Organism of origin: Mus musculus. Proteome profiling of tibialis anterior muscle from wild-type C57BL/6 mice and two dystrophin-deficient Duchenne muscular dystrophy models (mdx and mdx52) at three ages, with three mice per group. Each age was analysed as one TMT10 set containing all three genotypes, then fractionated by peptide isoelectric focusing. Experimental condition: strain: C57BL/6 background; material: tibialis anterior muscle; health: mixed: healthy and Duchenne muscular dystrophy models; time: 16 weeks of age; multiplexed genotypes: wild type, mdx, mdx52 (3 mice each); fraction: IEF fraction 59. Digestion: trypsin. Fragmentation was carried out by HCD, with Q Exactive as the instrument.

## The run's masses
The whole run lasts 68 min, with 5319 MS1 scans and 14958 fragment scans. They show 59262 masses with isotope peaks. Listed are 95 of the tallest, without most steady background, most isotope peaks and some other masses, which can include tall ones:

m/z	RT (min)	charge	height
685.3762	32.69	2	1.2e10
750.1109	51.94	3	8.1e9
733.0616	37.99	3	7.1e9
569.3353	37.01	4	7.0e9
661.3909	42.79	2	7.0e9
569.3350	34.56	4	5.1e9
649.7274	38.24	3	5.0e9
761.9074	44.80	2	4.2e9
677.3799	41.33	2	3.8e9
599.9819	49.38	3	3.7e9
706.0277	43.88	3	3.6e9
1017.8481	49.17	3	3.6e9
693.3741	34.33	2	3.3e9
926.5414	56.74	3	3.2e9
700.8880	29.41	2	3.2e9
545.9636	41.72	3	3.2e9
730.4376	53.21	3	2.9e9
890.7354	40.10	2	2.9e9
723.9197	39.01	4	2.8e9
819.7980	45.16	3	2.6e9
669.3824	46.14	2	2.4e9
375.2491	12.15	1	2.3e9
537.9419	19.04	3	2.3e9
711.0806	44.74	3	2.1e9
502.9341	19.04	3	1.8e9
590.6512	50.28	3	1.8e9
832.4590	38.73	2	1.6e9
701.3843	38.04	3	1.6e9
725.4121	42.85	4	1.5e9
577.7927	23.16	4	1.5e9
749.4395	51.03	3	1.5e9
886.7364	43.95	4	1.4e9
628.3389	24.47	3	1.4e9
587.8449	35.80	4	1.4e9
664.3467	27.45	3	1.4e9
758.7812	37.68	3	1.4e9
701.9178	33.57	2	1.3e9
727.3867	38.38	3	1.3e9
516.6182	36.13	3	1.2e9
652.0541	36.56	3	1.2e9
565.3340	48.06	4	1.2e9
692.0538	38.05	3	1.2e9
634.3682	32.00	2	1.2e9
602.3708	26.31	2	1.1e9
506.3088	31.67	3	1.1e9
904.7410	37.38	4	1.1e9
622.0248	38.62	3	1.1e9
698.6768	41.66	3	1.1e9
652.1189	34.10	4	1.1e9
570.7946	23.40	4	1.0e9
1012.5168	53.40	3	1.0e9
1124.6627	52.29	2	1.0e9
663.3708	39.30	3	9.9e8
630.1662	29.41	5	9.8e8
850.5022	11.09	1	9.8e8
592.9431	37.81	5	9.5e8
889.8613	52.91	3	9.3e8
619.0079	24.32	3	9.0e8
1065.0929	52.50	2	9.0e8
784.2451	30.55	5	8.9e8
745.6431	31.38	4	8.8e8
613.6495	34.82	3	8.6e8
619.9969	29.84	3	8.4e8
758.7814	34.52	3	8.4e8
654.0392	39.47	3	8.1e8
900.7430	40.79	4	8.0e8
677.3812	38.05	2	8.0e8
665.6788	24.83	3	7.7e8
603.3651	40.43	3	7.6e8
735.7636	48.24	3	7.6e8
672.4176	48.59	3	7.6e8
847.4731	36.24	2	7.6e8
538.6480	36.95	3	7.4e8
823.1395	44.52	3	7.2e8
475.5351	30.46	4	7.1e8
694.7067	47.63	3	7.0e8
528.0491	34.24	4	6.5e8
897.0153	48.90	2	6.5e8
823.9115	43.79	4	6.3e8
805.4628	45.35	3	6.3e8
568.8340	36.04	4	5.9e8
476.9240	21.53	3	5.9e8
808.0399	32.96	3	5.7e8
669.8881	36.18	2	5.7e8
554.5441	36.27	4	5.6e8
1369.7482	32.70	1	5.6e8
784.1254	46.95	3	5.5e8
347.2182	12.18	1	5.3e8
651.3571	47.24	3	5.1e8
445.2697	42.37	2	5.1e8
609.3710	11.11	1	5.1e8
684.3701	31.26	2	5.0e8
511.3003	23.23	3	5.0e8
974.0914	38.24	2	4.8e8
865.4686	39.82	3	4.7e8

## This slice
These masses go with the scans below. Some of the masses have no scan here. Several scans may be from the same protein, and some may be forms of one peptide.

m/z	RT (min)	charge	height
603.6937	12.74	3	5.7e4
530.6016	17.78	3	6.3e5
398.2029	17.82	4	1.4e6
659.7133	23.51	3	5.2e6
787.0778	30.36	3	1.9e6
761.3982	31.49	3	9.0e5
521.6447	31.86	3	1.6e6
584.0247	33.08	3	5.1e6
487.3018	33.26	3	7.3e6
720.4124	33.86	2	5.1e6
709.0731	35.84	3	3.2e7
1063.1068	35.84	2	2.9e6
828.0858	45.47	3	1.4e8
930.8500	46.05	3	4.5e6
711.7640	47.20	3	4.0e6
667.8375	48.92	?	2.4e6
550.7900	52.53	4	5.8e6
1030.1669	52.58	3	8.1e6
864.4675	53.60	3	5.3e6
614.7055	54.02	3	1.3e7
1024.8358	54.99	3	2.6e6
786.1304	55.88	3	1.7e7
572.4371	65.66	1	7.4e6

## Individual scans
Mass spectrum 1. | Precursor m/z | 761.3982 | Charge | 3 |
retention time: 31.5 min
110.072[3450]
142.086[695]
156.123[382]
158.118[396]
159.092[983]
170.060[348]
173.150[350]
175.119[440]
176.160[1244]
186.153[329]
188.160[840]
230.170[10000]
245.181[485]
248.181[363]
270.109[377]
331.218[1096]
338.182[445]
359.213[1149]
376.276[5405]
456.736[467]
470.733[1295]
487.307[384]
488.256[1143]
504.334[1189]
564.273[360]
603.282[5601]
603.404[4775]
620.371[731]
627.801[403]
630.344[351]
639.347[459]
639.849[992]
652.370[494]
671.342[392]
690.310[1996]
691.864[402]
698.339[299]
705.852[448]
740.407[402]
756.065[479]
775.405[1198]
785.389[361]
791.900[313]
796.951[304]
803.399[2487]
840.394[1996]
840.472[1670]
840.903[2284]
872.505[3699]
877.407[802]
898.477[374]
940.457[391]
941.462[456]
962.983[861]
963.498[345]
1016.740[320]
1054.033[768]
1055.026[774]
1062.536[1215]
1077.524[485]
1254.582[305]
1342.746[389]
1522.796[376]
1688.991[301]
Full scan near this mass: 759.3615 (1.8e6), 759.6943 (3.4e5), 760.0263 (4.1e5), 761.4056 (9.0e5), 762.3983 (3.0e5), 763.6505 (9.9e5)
Leading candidate: (tmt)-EEDSLHWQRPGDVQK(tmt), probability 90%
Source protein: Pregnancy zone protein (Pzp, Q61838)
Fragment assignments: y1 = 376.276 | y2 = 504.334 | y3 = 603.404 | y6 = 872.505 | y9 = 1342.746 | y10++ = 740.407 | y11++ = 796.951 | b1 = 359.213 | b2 = 488.256 | b3 = 603.282 | b4 = 690.310 | b5 = 803.399 | b6 = 940.457 | b6++ = 470.733 | b8++ = 627.801 | b9++ = 705.852 | y2-NH3 = 487.307 | b5-H2O = 785.389 | a1 = 331.218 | a5 = 775.405 | int(PGD) = 270.109 | int(SLH) = 338.182 | imm H = 110.072 | imm W = 159.092 | whole tag = 230.170 | b6 isotope = 941.462

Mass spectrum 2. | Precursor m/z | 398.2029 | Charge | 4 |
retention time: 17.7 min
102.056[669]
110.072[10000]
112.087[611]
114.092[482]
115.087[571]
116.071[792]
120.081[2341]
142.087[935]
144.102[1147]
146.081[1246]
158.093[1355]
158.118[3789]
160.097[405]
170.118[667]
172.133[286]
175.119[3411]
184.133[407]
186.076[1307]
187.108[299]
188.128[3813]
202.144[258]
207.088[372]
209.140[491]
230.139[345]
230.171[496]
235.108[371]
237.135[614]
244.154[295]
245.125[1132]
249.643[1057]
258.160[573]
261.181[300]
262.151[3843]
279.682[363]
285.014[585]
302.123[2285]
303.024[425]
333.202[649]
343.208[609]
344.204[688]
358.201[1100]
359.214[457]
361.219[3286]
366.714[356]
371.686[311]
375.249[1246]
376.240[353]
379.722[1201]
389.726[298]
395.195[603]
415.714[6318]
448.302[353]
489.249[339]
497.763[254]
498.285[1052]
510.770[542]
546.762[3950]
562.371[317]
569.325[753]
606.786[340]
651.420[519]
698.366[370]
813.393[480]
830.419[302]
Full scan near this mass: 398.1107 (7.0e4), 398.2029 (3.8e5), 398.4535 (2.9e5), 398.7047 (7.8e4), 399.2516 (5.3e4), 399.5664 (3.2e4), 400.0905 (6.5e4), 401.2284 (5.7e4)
Leading candidate: (tmt)-ERAEDFDHVSR, probability 99%
Source protein: OTU domain-containing protein 4 (Otud4, B2RRE7)
Fragment assignments: y1 = 175.119 | y2 = 262.151 | y3 = 361.219 | y4++ = 249.643 | b1 = 359.214 | b2++ = 258.160 | b4++ = 358.201 | b5 = 830.419 | b5++ = 415.714 | b6++ = 489.249 | b7++ = 546.762 | y1-NH3 = 158.093 | y2-NH3 = 245.125 | y3-H2O = 343.208 | y6-H2O++ = 371.686 | b3-NH3 = 569.325 | b4-NH3 = 698.366 | b5-NH3 = 813.393 | int(VS) = 187.108 | int(HV-CO) = 209.140 | int(HV) = 237.135 | imm E = 102.056 | imm H = 110.072 | imm R-NH3 = 112.087 | imm F = 120.081 | whole tag = 230.171

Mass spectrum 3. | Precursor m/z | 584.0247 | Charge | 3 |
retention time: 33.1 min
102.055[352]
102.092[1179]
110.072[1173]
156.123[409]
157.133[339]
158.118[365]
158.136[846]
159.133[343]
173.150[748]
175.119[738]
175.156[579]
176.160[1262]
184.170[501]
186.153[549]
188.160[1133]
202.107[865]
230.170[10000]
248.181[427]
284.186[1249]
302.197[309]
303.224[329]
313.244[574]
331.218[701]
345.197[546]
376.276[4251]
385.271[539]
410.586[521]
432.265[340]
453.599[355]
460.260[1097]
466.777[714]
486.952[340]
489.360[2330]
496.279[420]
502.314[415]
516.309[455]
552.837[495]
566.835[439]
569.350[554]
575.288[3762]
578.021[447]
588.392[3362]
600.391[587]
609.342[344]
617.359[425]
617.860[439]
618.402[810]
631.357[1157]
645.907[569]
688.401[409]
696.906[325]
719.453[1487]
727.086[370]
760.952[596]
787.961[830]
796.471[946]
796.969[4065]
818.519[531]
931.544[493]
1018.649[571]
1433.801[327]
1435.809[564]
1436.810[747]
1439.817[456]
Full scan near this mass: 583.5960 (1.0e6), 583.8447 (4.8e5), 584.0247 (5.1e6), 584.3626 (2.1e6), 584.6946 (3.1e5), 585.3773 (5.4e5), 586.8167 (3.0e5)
Leading candidate: (tmt)-TEDK(tmt)VTELK(tmt), probability 99%
Source protein: Serine/threonine-protein kinase WNK1 (Wnk1, P83741)
Fragment assignments: y1 = 376.276 | y2 = 489.360 | y3 = 618.402 | y4 = 719.453 | y5 = 818.519 | y6++ = 588.392 | y7++ = 645.907 | b1 = 331.218 | b2 = 460.260 | b3 = 575.288 | b4++ = 466.777 | b5++ = 516.309 | b6++ = 566.835 | b7++ = 631.357 | y3-H2O = 600.391 | a1 = 303.224 | a2 = 432.265 | p-H2O+++ = 578.021 | imm E = 102.055 | whole tag = 230.170

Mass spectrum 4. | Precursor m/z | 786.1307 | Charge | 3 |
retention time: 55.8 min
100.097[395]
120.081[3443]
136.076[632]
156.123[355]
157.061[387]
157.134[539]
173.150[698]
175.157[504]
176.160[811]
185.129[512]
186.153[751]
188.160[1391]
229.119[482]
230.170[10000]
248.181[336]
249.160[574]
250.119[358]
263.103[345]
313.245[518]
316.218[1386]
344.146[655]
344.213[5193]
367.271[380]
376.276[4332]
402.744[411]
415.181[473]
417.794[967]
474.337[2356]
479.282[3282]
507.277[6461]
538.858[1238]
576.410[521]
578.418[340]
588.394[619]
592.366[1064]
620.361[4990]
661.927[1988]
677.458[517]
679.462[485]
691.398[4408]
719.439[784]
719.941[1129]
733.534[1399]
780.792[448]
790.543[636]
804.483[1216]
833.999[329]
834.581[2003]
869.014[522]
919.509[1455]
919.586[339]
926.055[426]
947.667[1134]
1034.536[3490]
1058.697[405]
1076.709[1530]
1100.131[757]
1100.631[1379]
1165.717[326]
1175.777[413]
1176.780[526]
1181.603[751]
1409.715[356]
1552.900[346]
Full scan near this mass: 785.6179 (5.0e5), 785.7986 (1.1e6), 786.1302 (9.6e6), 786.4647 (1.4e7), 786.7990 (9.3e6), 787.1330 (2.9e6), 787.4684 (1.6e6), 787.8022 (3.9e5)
Leading candidate: (tmt)-NYIALDDFVELTK(tmt)K(tmt), probability 99%
Source protein: Wolframin (Wfs1, P56695)
Fragment assignments: y1 = 376.276 | y2 = 733.534 | y2++ = 367.271 | y3 = 834.581 | y3++ = 417.794 | y4 = 947.667 | y4++ = 474.337 | y5 = 1076.709 | y5++ = 538.858 | y6 = 1175.777 | y6++ = 588.394 | y7++ = 661.927 | y8++ = 719.439 | y9 = 1552.900 | y11++ = 869.014 | b1 = 344.213 | b2 = 507.277 | b3 = 620.361 | b4 = 691.398 | b5 = 804.483 | b6 = 919.509 | b7 = 1034.536 | b8 = 1181.603 | b10 = 1409.715 | y5-H2O = 1058.697 | a1 = 316.218 | a2 = 479.282 | a3 = 592.366 | int(IA-CO) = 157.134 | int(IA) = 185.129 | int(LD) = 229.119 | int(DF) = 263.103 | int(LDD) = 344.146 | int(ALDD) = 415.181 | imm F = 120.081 | imm Y = 136.076 | whole tag = 230.170 | y8++ isotope = 719.941 | y6 isotope = 1176.780

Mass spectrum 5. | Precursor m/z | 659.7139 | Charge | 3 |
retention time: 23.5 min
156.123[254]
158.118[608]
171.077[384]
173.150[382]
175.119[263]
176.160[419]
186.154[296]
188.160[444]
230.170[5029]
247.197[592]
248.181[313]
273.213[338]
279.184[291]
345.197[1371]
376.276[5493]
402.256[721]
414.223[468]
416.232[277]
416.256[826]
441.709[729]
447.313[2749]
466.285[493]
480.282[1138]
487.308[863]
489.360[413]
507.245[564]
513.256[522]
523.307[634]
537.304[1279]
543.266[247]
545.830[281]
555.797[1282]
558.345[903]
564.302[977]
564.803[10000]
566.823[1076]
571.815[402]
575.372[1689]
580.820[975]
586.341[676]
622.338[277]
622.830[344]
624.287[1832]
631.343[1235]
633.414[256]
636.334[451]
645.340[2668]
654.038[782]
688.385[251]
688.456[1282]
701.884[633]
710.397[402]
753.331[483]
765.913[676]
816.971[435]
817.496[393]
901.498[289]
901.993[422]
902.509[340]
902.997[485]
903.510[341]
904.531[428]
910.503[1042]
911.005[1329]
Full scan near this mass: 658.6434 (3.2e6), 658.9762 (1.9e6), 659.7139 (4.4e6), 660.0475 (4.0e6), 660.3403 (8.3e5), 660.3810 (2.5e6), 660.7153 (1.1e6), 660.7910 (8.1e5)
Leading candidate: (tmt)-DK(tmt)EQNSELQAK(tmt), probability 99%
Source protein: Periplakin (Ppl, G5E898)
Fragment assignments: y1 = 376.276 | y2 = 447.313 | y3 = 575.372 | y4 = 688.456 | y5 = 817.496 | y6 = 904.531 | y10++ = 816.971 | b1 = 345.197 | b3++ = 416.256 | b4++ = 480.282 | b5++ = 537.304 | b6++ = 580.820 | b7++ = 645.340 | b8++ = 701.884 | b9++ = 765.913 | y3-NH3 = 558.345 | b6-H2O++ = 571.815 | b7-H2O++ = 636.334 | p-NH3+++ = 654.038 | int(K(tmt)E) = 487.308 | whole tag = 230.170

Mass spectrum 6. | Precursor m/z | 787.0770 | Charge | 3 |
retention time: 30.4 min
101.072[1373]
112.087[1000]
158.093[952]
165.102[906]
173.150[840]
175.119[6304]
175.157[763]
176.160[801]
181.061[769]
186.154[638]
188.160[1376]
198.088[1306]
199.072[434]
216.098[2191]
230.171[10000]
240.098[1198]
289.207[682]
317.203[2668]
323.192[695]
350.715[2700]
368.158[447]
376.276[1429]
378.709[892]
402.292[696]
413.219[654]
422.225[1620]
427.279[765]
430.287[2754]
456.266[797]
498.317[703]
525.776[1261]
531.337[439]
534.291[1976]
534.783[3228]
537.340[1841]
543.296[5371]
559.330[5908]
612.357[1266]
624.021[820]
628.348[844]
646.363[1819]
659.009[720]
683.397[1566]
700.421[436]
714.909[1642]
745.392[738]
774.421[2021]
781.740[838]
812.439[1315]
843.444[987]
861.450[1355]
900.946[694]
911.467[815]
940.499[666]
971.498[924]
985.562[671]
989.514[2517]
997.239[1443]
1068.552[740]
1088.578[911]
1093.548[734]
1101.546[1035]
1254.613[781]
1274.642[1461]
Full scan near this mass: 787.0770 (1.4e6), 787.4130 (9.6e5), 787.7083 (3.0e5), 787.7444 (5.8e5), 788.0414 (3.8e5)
Leading candidate: (tmt)-SLESQSQVADQQEANALRR, probability 99%
Source protein: Protein mono-ADP-ribosyltransferase PARP10 (Parp10, Q8CIE4)
Fragment assignments: y1 = 175.119 | y6 = 700.421 | y6++ = 350.715 | y9++ = 543.296 | y16++ = 900.946 | b1 = 317.203 | b2 = 430.287 | b3 = 559.330 | b4 = 646.363 | b5 = 774.421 | b6 = 861.450 | b7 = 989.514 | b8 = 1088.578 | b10 = 1274.642 | y1-NH3 = 158.093 | y3-NH3 = 427.279 | y4-NH3 = 498.317 | y5-NH3 = 612.357 | y6-NH3 = 683.397 | y7-NH3 = 812.439 | y8-NH3 = 940.499 | y9-NH3 = 1068.552 | y9-H2O++ = 534.291 | y9-NH3++ = 534.783 | y11-NH3 = 1254.613 | b4-H2O = 628.348 | b6-H2O = 843.444 | b7-H2O = 971.498 | a1 = 289.207 | a2 = 402.292 | a3 = 531.337 | int(SQ-H2O) = 198.088 | int(SQ) = 216.098 | imm Q = 101.072 | imm R-NH3 = 112.087 | whole tag = 230.171

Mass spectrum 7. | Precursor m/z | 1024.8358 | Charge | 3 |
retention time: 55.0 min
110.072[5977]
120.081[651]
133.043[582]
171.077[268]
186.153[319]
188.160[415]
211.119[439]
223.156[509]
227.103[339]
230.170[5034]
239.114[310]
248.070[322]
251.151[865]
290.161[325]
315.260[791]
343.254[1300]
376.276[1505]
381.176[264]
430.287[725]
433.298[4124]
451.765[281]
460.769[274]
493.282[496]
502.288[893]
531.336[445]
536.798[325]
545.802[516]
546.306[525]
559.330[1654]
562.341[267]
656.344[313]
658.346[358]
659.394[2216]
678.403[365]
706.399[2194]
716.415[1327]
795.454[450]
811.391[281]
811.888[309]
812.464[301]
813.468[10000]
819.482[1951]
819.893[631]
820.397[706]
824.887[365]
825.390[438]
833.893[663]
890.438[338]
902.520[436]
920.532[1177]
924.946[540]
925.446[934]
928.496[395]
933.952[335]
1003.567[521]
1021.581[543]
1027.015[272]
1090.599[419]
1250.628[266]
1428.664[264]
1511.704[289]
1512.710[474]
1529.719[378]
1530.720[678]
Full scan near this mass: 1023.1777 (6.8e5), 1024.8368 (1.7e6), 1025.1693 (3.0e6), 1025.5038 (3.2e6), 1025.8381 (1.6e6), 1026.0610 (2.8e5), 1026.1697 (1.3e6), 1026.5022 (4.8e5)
Leading candidate: (tmt)-LSEFLTTSC(cam)C(cam)THLSFMDPGPEGK(tmt), probability 99%
Source protein: Phosphorylase b kinase regulatory subunit alpha, skeletal muscle isoform (Phka1, P18826)
Fragment assignments: y1 = 376.276 | y2 = 433.298 | y3 = 562.341 | y4 = 659.394 | y5 = 716.415 | y6 = 813.468 | y7 = 928.496 | b1 = 343.254 | b2 = 430.287 | b3 = 559.330 | b4 = 706.399 | b5 = 819.482 | b6 = 920.532 | b7 = 1021.581 | b10 = 1428.664 | b11 = 1529.719 | b12++ = 833.893 | b13++ = 890.438 | b14++ = 933.952 | y6-H2O = 795.454 | b6-H2O = 902.520 | b7-H2O = 1003.567 | b8-H2O = 1090.599 | b9-H2O = 1250.628 | b11-H2O = 1511.704 | b12-H2O++ = 824.887 | b14-H2O++ = 924.946 | a1 = 315.260 | a3 = 531.336 | a4 = 678.403 | int(TH-CO) = 211.119 | int(HL-CO) = 223.156 | int(PE) = 227.103 | int(TH) = 239.114 | int(SC(cam)) = 248.070 | int(HL) = 251.151 | int(PGPE) = 381.176 | imm H = 110.072 | imm F = 120.081 | imm C(cam) = 133.043 | whole tag = 230.170 | b12-H2O++ isotope = 825.390 | b14-H2O++ isotope = 925.446 | b11-H2O isotope = 1512.710 | b11 isotope = 1530.720

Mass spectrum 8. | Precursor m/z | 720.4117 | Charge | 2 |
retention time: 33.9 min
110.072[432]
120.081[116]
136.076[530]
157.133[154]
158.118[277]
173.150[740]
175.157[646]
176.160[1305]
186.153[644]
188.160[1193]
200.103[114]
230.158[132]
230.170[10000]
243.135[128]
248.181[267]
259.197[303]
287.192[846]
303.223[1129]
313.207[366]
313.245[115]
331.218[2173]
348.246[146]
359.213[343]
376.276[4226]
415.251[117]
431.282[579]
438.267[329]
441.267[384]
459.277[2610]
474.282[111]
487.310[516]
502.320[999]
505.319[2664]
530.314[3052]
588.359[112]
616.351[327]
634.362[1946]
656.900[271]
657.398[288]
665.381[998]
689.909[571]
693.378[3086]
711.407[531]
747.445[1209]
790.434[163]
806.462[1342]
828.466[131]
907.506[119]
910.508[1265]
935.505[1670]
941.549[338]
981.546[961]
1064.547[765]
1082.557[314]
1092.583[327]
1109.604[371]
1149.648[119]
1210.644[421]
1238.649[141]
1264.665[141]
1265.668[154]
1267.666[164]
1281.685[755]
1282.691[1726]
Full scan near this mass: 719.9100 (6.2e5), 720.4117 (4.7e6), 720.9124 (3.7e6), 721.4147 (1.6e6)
Leading candidate: (tmt)-TQAYLEEK(tmt), probability 99%
Source protein: Atrial natriuretic peptide receptor 1 (Npr1, P18293) (or a close relative)
Fragment assignments: y1 = 376.276 | y2 = 505.319 | y3 = 634.362 | y4 = 747.445 | y5 = 910.508 | y6 = 981.546 | y7 = 1109.604 | b1 = 331.218 | b2 = 459.277 | b3 = 530.314 | b4 = 693.378 | b5 = 806.462 | b6 = 935.505 | b7 = 1064.547 | y2-H2O = 487.310 | y3-H2O = 616.351 | y7-NH3 = 1092.583 | b2-H2O = 441.267 | a1 = 303.223 | a2 = 431.282 | a3 = 502.320 | a4 = 665.381 | a6 = 907.506 | p-H2O++ = 711.407 | int(QA) = 200.103 | int(LE) = 243.135 | imm Y = 136.076 | whole tag = 230.170

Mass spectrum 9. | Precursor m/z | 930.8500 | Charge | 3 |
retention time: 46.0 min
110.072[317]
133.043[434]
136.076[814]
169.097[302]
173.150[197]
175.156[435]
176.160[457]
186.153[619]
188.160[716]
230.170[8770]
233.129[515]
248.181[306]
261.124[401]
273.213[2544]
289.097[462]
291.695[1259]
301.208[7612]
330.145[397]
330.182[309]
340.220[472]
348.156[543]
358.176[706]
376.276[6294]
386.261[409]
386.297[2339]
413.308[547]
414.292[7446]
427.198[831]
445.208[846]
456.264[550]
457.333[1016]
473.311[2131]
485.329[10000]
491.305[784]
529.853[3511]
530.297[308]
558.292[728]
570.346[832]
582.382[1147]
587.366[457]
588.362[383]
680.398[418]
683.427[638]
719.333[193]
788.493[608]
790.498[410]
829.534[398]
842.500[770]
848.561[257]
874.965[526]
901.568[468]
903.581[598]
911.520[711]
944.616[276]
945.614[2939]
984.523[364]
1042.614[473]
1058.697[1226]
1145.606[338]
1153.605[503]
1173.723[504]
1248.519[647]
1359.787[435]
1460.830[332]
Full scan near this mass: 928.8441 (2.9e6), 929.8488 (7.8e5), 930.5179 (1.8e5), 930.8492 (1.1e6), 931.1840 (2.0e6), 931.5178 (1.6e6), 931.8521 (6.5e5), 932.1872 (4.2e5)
Leading candidate: (tmt)-AIAPPYSLC(cam)QTGEDLPK(tmt)DK(tmt), probability 99%
Source protein: OTU domain-containing protein 4 (Otud4, B2RRE7)
Fragment assignments: y1 = 376.276 | y2 = 491.305 | y3 = 848.561 | y4 = 945.614 | y4++ = 473.311 | y5 = 1058.697 | y5++ = 529.853 | y6 = 1173.723 | y6++ = 587.366 | y8 = 1359.787 | y8++ = 680.398 | y9 = 1460.830 | y11++ = 874.965 | y16++ = 1153.605 | b1 = 301.208 | b2 = 414.292 | b3 = 485.329 | b4 = 582.382 | b6 = 842.500 | b8 = 1042.614 | b7-H2O = 911.520 | a1 = 273.213 | a2 = 386.297 | a3 = 457.333 | int(AP) = 169.097 | int(PY-CO) = 233.129 | int(PY) = 261.124 | int(C(cam)Q) = 289.097 | int(PYS-H2O) = 330.145 | int(PYS) = 348.156 | int(PPY) = 358.176 | int(PPYS) = 445.208 | int(PPYSL) = 558.292 | int(PK(tmt)D) = 570.346 | int(DLPK(tmt)) = 683.427 | imm C(cam) = 133.043 | imm Y = 136.076 | whole tag = 230.170

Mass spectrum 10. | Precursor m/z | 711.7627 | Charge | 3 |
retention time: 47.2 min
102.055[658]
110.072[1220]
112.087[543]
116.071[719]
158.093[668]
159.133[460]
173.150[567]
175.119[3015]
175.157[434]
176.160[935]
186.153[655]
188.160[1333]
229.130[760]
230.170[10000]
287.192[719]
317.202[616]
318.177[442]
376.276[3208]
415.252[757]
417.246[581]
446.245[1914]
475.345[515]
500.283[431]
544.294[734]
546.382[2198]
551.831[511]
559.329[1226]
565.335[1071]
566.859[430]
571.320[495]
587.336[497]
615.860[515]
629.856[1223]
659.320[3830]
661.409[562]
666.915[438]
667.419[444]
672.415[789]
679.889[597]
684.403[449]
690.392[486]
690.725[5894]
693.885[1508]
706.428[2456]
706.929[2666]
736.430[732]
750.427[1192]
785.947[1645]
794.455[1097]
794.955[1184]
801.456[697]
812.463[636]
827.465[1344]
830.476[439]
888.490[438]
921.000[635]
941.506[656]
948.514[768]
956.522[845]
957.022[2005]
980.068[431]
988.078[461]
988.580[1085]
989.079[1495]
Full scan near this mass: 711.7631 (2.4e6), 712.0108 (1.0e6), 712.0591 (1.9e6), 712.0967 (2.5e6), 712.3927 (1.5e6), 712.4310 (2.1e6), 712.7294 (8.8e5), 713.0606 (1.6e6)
Leading candidate: (tmt)-SELLESLNK(tmt)DAVK(tmt), probability 99%
Source protein: Pregnancy zone protein (Pzp, Q61838)
Fragment assignments: y1 = 376.276 | y2 = 475.345 | y3 = 546.382 | y4 = 661.409 | y6++ = 566.859 | y8++ = 666.915 | b1 = 317.202 | b2 = 446.245 | b3 = 559.329 | b4 = 672.415 | b5 = 801.456 | b6 = 888.490 | b10++ = 794.455 | b10-NH3++ = 785.947 | int(NK(tmt)D) = 587.336 | imm E = 102.055 | whole tag = 230.170 | y8++ isotope = 667.419 | b10++ isotope = 794.955

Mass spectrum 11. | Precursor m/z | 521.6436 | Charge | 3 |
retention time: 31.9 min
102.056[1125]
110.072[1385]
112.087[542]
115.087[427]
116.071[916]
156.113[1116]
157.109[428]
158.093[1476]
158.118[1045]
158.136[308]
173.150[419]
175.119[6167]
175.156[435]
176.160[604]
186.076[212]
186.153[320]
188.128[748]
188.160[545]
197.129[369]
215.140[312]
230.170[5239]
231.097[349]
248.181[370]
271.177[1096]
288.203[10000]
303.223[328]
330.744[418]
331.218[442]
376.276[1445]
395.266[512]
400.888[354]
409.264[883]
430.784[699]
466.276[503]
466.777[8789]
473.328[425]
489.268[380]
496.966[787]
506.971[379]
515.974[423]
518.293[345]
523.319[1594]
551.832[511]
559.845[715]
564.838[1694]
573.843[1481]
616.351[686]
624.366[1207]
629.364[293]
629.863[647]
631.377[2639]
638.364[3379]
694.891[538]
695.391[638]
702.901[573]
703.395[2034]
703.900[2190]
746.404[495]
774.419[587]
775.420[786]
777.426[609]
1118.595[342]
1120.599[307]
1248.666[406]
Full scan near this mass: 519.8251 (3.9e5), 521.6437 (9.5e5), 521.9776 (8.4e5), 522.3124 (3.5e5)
Leading candidate: (tmt)-TK(tmt)EDLTEIR, probability 99%
Source protein: Large ribosomal subunit protein uL10 (Rplp0, P14869)
Fragment assignments: y1 = 175.119 | y2 = 288.203 | y4 = 518.293 | y5 = 631.377 | y6 = 746.404 | b1 = 331.218 | b3++ = 409.264 | b4++ = 466.777 | b5++ = 523.319 | b6++ = 573.843 | b7++ = 638.364 | y1-H2O = 157.109 | y1-NH3 = 158.093 | y2-NH3 = 271.177 | b6-H2O++ = 564.838 | b7-H2O++ = 629.364 | a1 = 303.223 | p-NH3+++ = 515.974 | int(LT-H2O) = 197.129 | int(LT) = 215.140 | int(TE) = 231.097 | imm E = 102.056 | imm R-NH3 = 112.087 | whole tag = 230.170

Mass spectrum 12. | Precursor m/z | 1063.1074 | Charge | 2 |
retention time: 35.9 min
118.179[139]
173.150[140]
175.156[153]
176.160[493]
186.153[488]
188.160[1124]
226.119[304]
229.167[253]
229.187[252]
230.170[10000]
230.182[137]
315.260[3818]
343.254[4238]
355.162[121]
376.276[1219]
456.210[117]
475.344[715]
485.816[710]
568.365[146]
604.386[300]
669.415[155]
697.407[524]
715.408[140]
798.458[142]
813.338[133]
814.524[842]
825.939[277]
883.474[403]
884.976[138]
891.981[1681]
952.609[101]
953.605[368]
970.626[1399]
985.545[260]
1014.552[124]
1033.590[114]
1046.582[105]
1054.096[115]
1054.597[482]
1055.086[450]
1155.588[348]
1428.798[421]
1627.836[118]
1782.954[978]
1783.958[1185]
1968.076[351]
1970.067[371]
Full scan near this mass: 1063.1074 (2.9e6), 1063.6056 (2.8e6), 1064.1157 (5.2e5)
Leading candidate: (tmt)-LPQETAGNDRPIEVK(tmt), probability 99%
Source protein: Protein phosphatase 1 regulatory subunit 3A (Ppp1r3a, Q99MR9)
Fragment assignments: y1 = 376.276 | y2 = 475.344 | y3 = 604.386 | y5 = 814.524 | y6 = 970.626 | y11 = 1428.798 | y14 = 1782.954 | y14++ = 891.981 | b1 = 343.254 | b3 = 568.365 | b4 = 697.407 | b5 = 798.458 | b9 = 1155.588 | b13++ = 825.939 | y6-H2O = 952.609 | y6-NH3 = 953.605 | y14-NH3++ = 883.474 | a1 = 315.260 | a4 = 669.415 | p-H2O++ = 1054.096 | p-NH3++ = 1054.597 | int(PQ) = 226.119 | int(PQE) = 355.162 | int(PQET) = 456.210 | whole tag = 230.170 | y14 isotope = 1783.958

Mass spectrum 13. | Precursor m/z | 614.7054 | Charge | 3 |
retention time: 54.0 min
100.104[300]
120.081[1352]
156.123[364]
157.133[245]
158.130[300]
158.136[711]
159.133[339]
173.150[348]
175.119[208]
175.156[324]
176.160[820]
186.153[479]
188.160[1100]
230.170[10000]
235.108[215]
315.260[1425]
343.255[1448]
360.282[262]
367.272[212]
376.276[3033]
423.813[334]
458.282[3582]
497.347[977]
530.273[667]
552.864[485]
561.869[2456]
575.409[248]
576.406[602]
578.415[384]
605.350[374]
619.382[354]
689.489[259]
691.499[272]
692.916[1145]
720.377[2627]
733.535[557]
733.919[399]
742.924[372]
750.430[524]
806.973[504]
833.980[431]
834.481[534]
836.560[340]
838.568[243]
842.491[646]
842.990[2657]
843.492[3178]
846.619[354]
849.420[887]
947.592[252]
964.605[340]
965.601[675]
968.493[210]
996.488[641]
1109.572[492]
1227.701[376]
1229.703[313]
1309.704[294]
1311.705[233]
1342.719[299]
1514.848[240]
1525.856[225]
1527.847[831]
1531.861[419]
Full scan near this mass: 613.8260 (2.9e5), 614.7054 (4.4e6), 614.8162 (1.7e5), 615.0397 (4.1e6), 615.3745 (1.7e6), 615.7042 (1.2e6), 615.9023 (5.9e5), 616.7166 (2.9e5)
Leading candidate: (tmt)-GPT(ph)QRFIK(tmt)K(tmt), probability 95%
Source protein: Pregnancy zone protein (Pzp, Q61838)
Fragment assignments: y1 = 376.276 | y2 = 733.535 | y2++ = 367.272 | y3 = 846.619 | y3++ = 423.813 | y4++ = 497.347 | b5 = 849.420 | b6 = 996.488 | b7 = 1109.572 | b8++ = 733.919 | a6 = 968.493 | imm F = 120.081 | whole tag = 230.170

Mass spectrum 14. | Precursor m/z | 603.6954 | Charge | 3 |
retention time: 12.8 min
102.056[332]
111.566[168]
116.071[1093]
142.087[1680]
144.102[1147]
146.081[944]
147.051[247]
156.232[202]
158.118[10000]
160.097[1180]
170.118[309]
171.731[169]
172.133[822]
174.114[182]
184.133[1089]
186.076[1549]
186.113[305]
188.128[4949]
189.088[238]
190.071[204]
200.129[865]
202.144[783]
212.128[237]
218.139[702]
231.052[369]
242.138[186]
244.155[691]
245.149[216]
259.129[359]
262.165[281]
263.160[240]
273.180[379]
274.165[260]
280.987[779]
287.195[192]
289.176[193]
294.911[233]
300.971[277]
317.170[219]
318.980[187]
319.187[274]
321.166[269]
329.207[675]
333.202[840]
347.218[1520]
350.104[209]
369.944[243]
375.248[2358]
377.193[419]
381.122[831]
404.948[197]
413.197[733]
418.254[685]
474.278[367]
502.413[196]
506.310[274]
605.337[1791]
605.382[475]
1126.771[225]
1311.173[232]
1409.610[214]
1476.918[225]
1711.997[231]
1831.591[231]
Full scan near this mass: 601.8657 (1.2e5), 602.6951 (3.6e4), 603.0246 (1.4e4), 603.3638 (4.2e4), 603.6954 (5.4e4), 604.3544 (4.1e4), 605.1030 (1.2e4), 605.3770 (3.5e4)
Leading candidate: unassigned

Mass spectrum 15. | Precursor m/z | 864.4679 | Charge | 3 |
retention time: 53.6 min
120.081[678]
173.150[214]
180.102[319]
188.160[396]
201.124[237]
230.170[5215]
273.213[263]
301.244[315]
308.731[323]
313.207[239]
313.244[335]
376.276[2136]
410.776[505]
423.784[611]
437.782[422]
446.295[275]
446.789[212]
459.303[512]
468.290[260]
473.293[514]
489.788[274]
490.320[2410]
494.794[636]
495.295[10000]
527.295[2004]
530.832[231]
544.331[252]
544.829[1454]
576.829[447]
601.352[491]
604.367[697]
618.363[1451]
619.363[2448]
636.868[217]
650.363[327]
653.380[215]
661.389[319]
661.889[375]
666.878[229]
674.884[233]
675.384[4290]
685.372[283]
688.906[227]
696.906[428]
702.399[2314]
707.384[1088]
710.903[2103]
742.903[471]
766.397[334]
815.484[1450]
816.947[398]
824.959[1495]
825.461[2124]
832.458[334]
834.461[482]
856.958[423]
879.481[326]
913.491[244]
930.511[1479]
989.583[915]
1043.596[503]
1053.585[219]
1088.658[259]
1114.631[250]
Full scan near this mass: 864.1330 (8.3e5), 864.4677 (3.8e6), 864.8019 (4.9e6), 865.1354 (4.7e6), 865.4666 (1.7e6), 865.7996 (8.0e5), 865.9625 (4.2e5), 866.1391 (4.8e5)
Leading candidate: (tmt)-M(ox)K(tmt)GFDVFNALDLM(ox)ENK(tmt), probability 99%
Source protein: Glycylpeptide N-tetradecanoyltransferase 1 (Nmt1, O70310)
Fragment assignments: y1 = 376.276 | y2 = 490.320 | y3 = 619.363 | y4 = 766.397 | y5 = 879.481 | b5 = 1053.585 | b5++ = 527.295 | b6++ = 576.829 | b7++ = 650.363 | b8++ = 707.384 | b9++ = 742.903 | b11++ = 856.958 | y2-NH3 = 473.293 | y3-H2O = 601.352 | y4-CH4SO = 702.399 | y5-CH4SO = 815.484 | y6-CH4SO = 930.511 | y7-CH4SO = 1043.596 | y8-CH4SO = 1114.631 | b5-CH4SO = 989.583 | b6-CH4SO = 1088.658 | imm F = 120.081 | whole tag = 230.170

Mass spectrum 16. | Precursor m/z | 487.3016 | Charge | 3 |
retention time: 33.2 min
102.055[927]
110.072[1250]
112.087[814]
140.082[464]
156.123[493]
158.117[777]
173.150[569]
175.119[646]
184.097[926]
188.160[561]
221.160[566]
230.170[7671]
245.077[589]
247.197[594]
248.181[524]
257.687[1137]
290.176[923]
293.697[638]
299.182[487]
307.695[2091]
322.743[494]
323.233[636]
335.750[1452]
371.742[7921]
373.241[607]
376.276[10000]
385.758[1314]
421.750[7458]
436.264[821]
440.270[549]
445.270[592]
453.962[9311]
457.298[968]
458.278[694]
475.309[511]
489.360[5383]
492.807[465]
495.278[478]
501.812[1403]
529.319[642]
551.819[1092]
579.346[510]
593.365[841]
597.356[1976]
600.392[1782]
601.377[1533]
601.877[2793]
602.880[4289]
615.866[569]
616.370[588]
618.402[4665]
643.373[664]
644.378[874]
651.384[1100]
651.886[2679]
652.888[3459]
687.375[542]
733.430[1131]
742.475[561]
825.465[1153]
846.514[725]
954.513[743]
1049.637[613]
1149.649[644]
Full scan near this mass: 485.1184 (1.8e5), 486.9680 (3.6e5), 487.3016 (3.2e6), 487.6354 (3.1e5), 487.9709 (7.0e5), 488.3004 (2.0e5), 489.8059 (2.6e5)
Leading candidate: (tmt)-K(succ)RLDELK(tmt), probability 90%
Source protein: ATP synthase F(0) complex subunit e, mitochondrial (Atp5me, Q06185)
Fragment assignments: y1 = 376.276 | y2 = 489.360 | y3 = 618.402 | y4 = 733.430 | y5 = 846.514 | y6++ = 501.812 | b1 = 458.278 | b2++ = 307.695 | b4++ = 421.750 | y3-H2O = 600.392 | y3-NH3 = 601.377 | y6-H2O++ = 492.807 | b2-NH3 = 597.356 | b2-NH3++ = 299.182 | b4-NH3 = 825.465 | b5-NH3 = 954.513 | imm E = 102.055 | imm R-NH3 = 112.087 | whole tag = 230.170

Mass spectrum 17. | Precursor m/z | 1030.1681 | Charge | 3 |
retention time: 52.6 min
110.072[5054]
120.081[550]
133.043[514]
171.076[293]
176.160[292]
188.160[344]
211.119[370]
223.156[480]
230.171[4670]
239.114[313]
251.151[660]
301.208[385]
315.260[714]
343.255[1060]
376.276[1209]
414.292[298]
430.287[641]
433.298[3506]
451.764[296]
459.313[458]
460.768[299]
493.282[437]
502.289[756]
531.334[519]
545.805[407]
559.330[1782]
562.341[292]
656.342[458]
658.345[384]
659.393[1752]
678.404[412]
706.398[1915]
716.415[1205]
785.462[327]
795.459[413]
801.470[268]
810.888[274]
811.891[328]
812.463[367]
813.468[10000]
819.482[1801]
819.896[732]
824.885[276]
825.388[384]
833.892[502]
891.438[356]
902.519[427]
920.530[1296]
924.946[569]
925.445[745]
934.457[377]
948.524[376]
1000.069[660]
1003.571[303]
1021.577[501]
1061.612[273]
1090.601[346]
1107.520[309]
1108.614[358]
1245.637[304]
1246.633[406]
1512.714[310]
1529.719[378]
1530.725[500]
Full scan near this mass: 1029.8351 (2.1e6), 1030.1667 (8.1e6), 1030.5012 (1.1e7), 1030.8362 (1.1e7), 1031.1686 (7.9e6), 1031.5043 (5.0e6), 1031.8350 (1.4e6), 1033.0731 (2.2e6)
Against scan 7, the neutral mass is about 16.00 Da heavier. The peaks in common include scan 7's b11, b12++, y1, y2, y3, y4, y5 and y6.
Leading candidate: (tmt)-LSEFLTTSC(cam)C(cam)THLSFM(ox)DPGPEGK(tmt), probability 99%
Source protein: Phosphorylase b kinase regulatory subunit alpha, skeletal muscle isoform (Phka1, P18826)
Fragment assignments: y1 = 376.276 | y2 = 433.298 | y3 = 562.341 | y4 = 659.393 | y5 = 716.415 | y6 = 813.468 | b1 = 343.255 | b2 = 430.287 | b3 = 559.330 | b4 = 706.398 | b5 = 819.482 | b6 = 920.530 | b7 = 1021.577 | b8 = 1108.614 | b11 = 1529.719 | b12++ = 833.892 | y6-H2O = 795.459 | y10-CH4SO = 1245.637 | b5-H2O = 801.470 | b6-H2O = 902.519 | b7-H2O = 1003.571 | b8-H2O = 1090.601 | b12-H2O++ = 824.885 | b14-H2O++ = 924.946 | a1 = 315.260 | a3 = 531.334 | a4 = 678.404 | int(TH-CO) = 211.119 | int(HL-CO) = 223.156 | int(TH) = 239.114 | int(HL) = 251.151 | imm H = 110.072 | imm F = 120.081 | imm C(cam) = 133.043 | whole tag = 230.171 | b12-H2O++ isotope = 825.388 | b14-H2O++ isotope = 925.445 | y10-CH4SO isotope = 1246.633 | b11 isotope = 1530.725

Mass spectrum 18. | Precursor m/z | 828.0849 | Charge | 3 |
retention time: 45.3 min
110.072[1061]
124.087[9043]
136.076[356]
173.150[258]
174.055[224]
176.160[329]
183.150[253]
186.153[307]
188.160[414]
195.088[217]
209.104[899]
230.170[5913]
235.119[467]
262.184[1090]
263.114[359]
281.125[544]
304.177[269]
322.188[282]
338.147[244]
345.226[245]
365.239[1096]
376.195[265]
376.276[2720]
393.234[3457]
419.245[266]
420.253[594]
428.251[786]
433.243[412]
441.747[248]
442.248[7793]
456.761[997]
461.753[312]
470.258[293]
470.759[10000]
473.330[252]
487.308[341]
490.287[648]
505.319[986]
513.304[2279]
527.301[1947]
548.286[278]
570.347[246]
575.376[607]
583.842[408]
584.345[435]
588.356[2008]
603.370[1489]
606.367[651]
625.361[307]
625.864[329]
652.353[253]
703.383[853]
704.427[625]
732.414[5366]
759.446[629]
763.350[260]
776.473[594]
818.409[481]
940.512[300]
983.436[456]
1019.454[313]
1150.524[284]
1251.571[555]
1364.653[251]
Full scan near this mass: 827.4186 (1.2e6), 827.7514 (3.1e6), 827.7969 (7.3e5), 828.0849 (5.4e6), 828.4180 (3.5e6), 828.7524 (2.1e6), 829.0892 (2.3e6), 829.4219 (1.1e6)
Leading candidate: (tmt)-ETE(me)C(cam)YGLSSLADHGITEK(tmt), probability 35%; or (tmt)-E(me)TEC(cam)YGLSSLADHGITEK(tmt), probability 5%
Source protein: Protein phosphatase 1 regulatory subunit 3A (Ppp1r3a, Q99MR9), if the peptide is right
Fragment assignments, taking the likeliest candidate: y1 = 376.276 | y2 = 505.319 | y3 = 606.367 | y5 = 776.473 | b4 = 763.350 | b6 = 983.436 | y2-H2O = 487.308 | y3-H2O = 588.356 | y5-NH3 = 759.446 | b2-H2O = 442.248 | imm H = 110.072 | imm Y = 136.076 | whole tag = 230.170

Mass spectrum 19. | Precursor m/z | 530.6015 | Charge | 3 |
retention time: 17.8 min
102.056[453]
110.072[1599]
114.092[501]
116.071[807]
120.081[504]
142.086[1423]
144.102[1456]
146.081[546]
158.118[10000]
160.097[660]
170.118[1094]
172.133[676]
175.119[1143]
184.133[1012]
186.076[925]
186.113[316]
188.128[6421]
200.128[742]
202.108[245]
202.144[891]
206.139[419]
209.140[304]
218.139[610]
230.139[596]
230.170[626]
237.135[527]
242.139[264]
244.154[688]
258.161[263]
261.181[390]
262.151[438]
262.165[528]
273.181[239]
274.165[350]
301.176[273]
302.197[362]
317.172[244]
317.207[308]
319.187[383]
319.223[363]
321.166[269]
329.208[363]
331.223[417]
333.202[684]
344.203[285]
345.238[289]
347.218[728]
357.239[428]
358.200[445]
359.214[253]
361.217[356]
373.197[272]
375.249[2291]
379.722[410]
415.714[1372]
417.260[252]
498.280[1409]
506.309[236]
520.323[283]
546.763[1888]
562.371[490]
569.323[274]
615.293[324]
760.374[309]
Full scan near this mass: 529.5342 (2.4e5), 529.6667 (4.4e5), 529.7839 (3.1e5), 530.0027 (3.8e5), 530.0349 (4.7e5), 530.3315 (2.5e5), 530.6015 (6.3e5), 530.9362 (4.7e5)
Same neutral mass as scan 2, in a different charge state and at about the same time. The peaks in common include that scan's b1, b2++, b4++, b5++, b7++, y1, y2 and y3.
Leading candidate: (tmt)-ERAEDFDHVSR, probability 99%
Source protein: OTU domain-containing protein 4 (Otud4, B2RRE7)
Fragment assignments: y1 = 175.119 | y2 = 262.151 | y3 = 361.217 | y4 = 498.280 | y6 = 760.374 | b1 = 359.214 | b2++ = 258.161 | b4++ = 358.200 | b5++ = 415.714 | b7++ = 546.763 | b8++ = 615.293 | b3-NH3 = 569.323 | imm E = 102.056 | imm H = 110.072 | imm F = 120.081 | whole tag = 230.170

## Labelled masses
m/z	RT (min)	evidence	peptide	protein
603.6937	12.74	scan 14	unassigned	-
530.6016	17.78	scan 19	(tmt)-ERAEDFDHVSR	Otud4
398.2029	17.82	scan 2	(tmt)-ERAEDFDHVSR	Otud4
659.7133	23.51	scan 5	(tmt)-DK(tmt)EQNSELQAK(tmt)	Ppl
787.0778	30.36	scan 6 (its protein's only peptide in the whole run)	(tmt)-SLESQSQVADQQEANALRR	Parp10 (rests on one peptide)
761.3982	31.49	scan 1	(tmt)-EEDSLHWQRPGDVQK(tmt)	Pzp
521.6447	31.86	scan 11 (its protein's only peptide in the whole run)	(tmt)-TK(tmt)EDLTEIR	Rplp0 (rests on one peptide)
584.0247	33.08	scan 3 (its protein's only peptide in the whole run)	(tmt)-TEDK(tmt)VTELK(tmt)	Wnk1 (rests on one peptide)
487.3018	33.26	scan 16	(tmt)-K(succ)RLDELK(tmt)	Atp5me
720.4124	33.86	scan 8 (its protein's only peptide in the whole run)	(tmt)-TQAYLEEK(tmt)	Npr1 (or a close relative) (rests on one peptide)
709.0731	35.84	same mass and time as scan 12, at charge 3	(tmt)-LPQETAGNDRPIEVK(tmt)	Ppp1r3a
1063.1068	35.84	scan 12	(tmt)-LPQETAGNDRPIEVK(tmt)	Ppp1r3a
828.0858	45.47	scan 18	(tmt)-ETE(me)C(cam)YGLSSLADHGITEK(tmt) (only a guess)	Ppp1r3a, if the peptide is right
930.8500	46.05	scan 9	(tmt)-AIAPPYSLC(cam)QTGEDLPK(tmt)DK(tmt)	Otud4
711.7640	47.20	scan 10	(tmt)-SELLESLNK(tmt)DAVK(tmt)	Pzp
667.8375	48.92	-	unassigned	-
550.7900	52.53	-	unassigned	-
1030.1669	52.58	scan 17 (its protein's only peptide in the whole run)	(tmt)-LSEFLTTSC(cam)C(cam)THLSFM(ox)DPGPEGK(tmt)	Phka1 (rests on one peptide)
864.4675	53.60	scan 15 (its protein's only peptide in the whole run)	(tmt)-M(ox)K(tmt)GFDVFNALDLM(ox)ENK(tmt)	Nmt1 (rests on one peptide)
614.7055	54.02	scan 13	(tmt)-GPT(ph)QRFIK(tmt)K(tmt)	Pzp
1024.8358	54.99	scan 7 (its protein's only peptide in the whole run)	(tmt)-LSEFLTTSC(cam)C(cam)THLSFMDPGPEGK(tmt)	Phka1 (rests on one peptide)
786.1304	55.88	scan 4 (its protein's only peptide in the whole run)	(tmt)-NYIALDDFVELTK(tmt)K(tmt)	Wfs1 (rests on one peptide)
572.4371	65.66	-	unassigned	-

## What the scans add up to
- Scans 1, 10 and 13: 3 peptides of Pregnancy zone protein (Pzp, Q61838). These scans cover residues 107-115 and 1176-1203 of its 1495 residues.
- Scans 2, 9 and 19: 2 peptides of OTU domain-containing protein 4 (Otud4, B2RRE7). These scans cover residues 424-434 and 673-691 of its 1107 residues.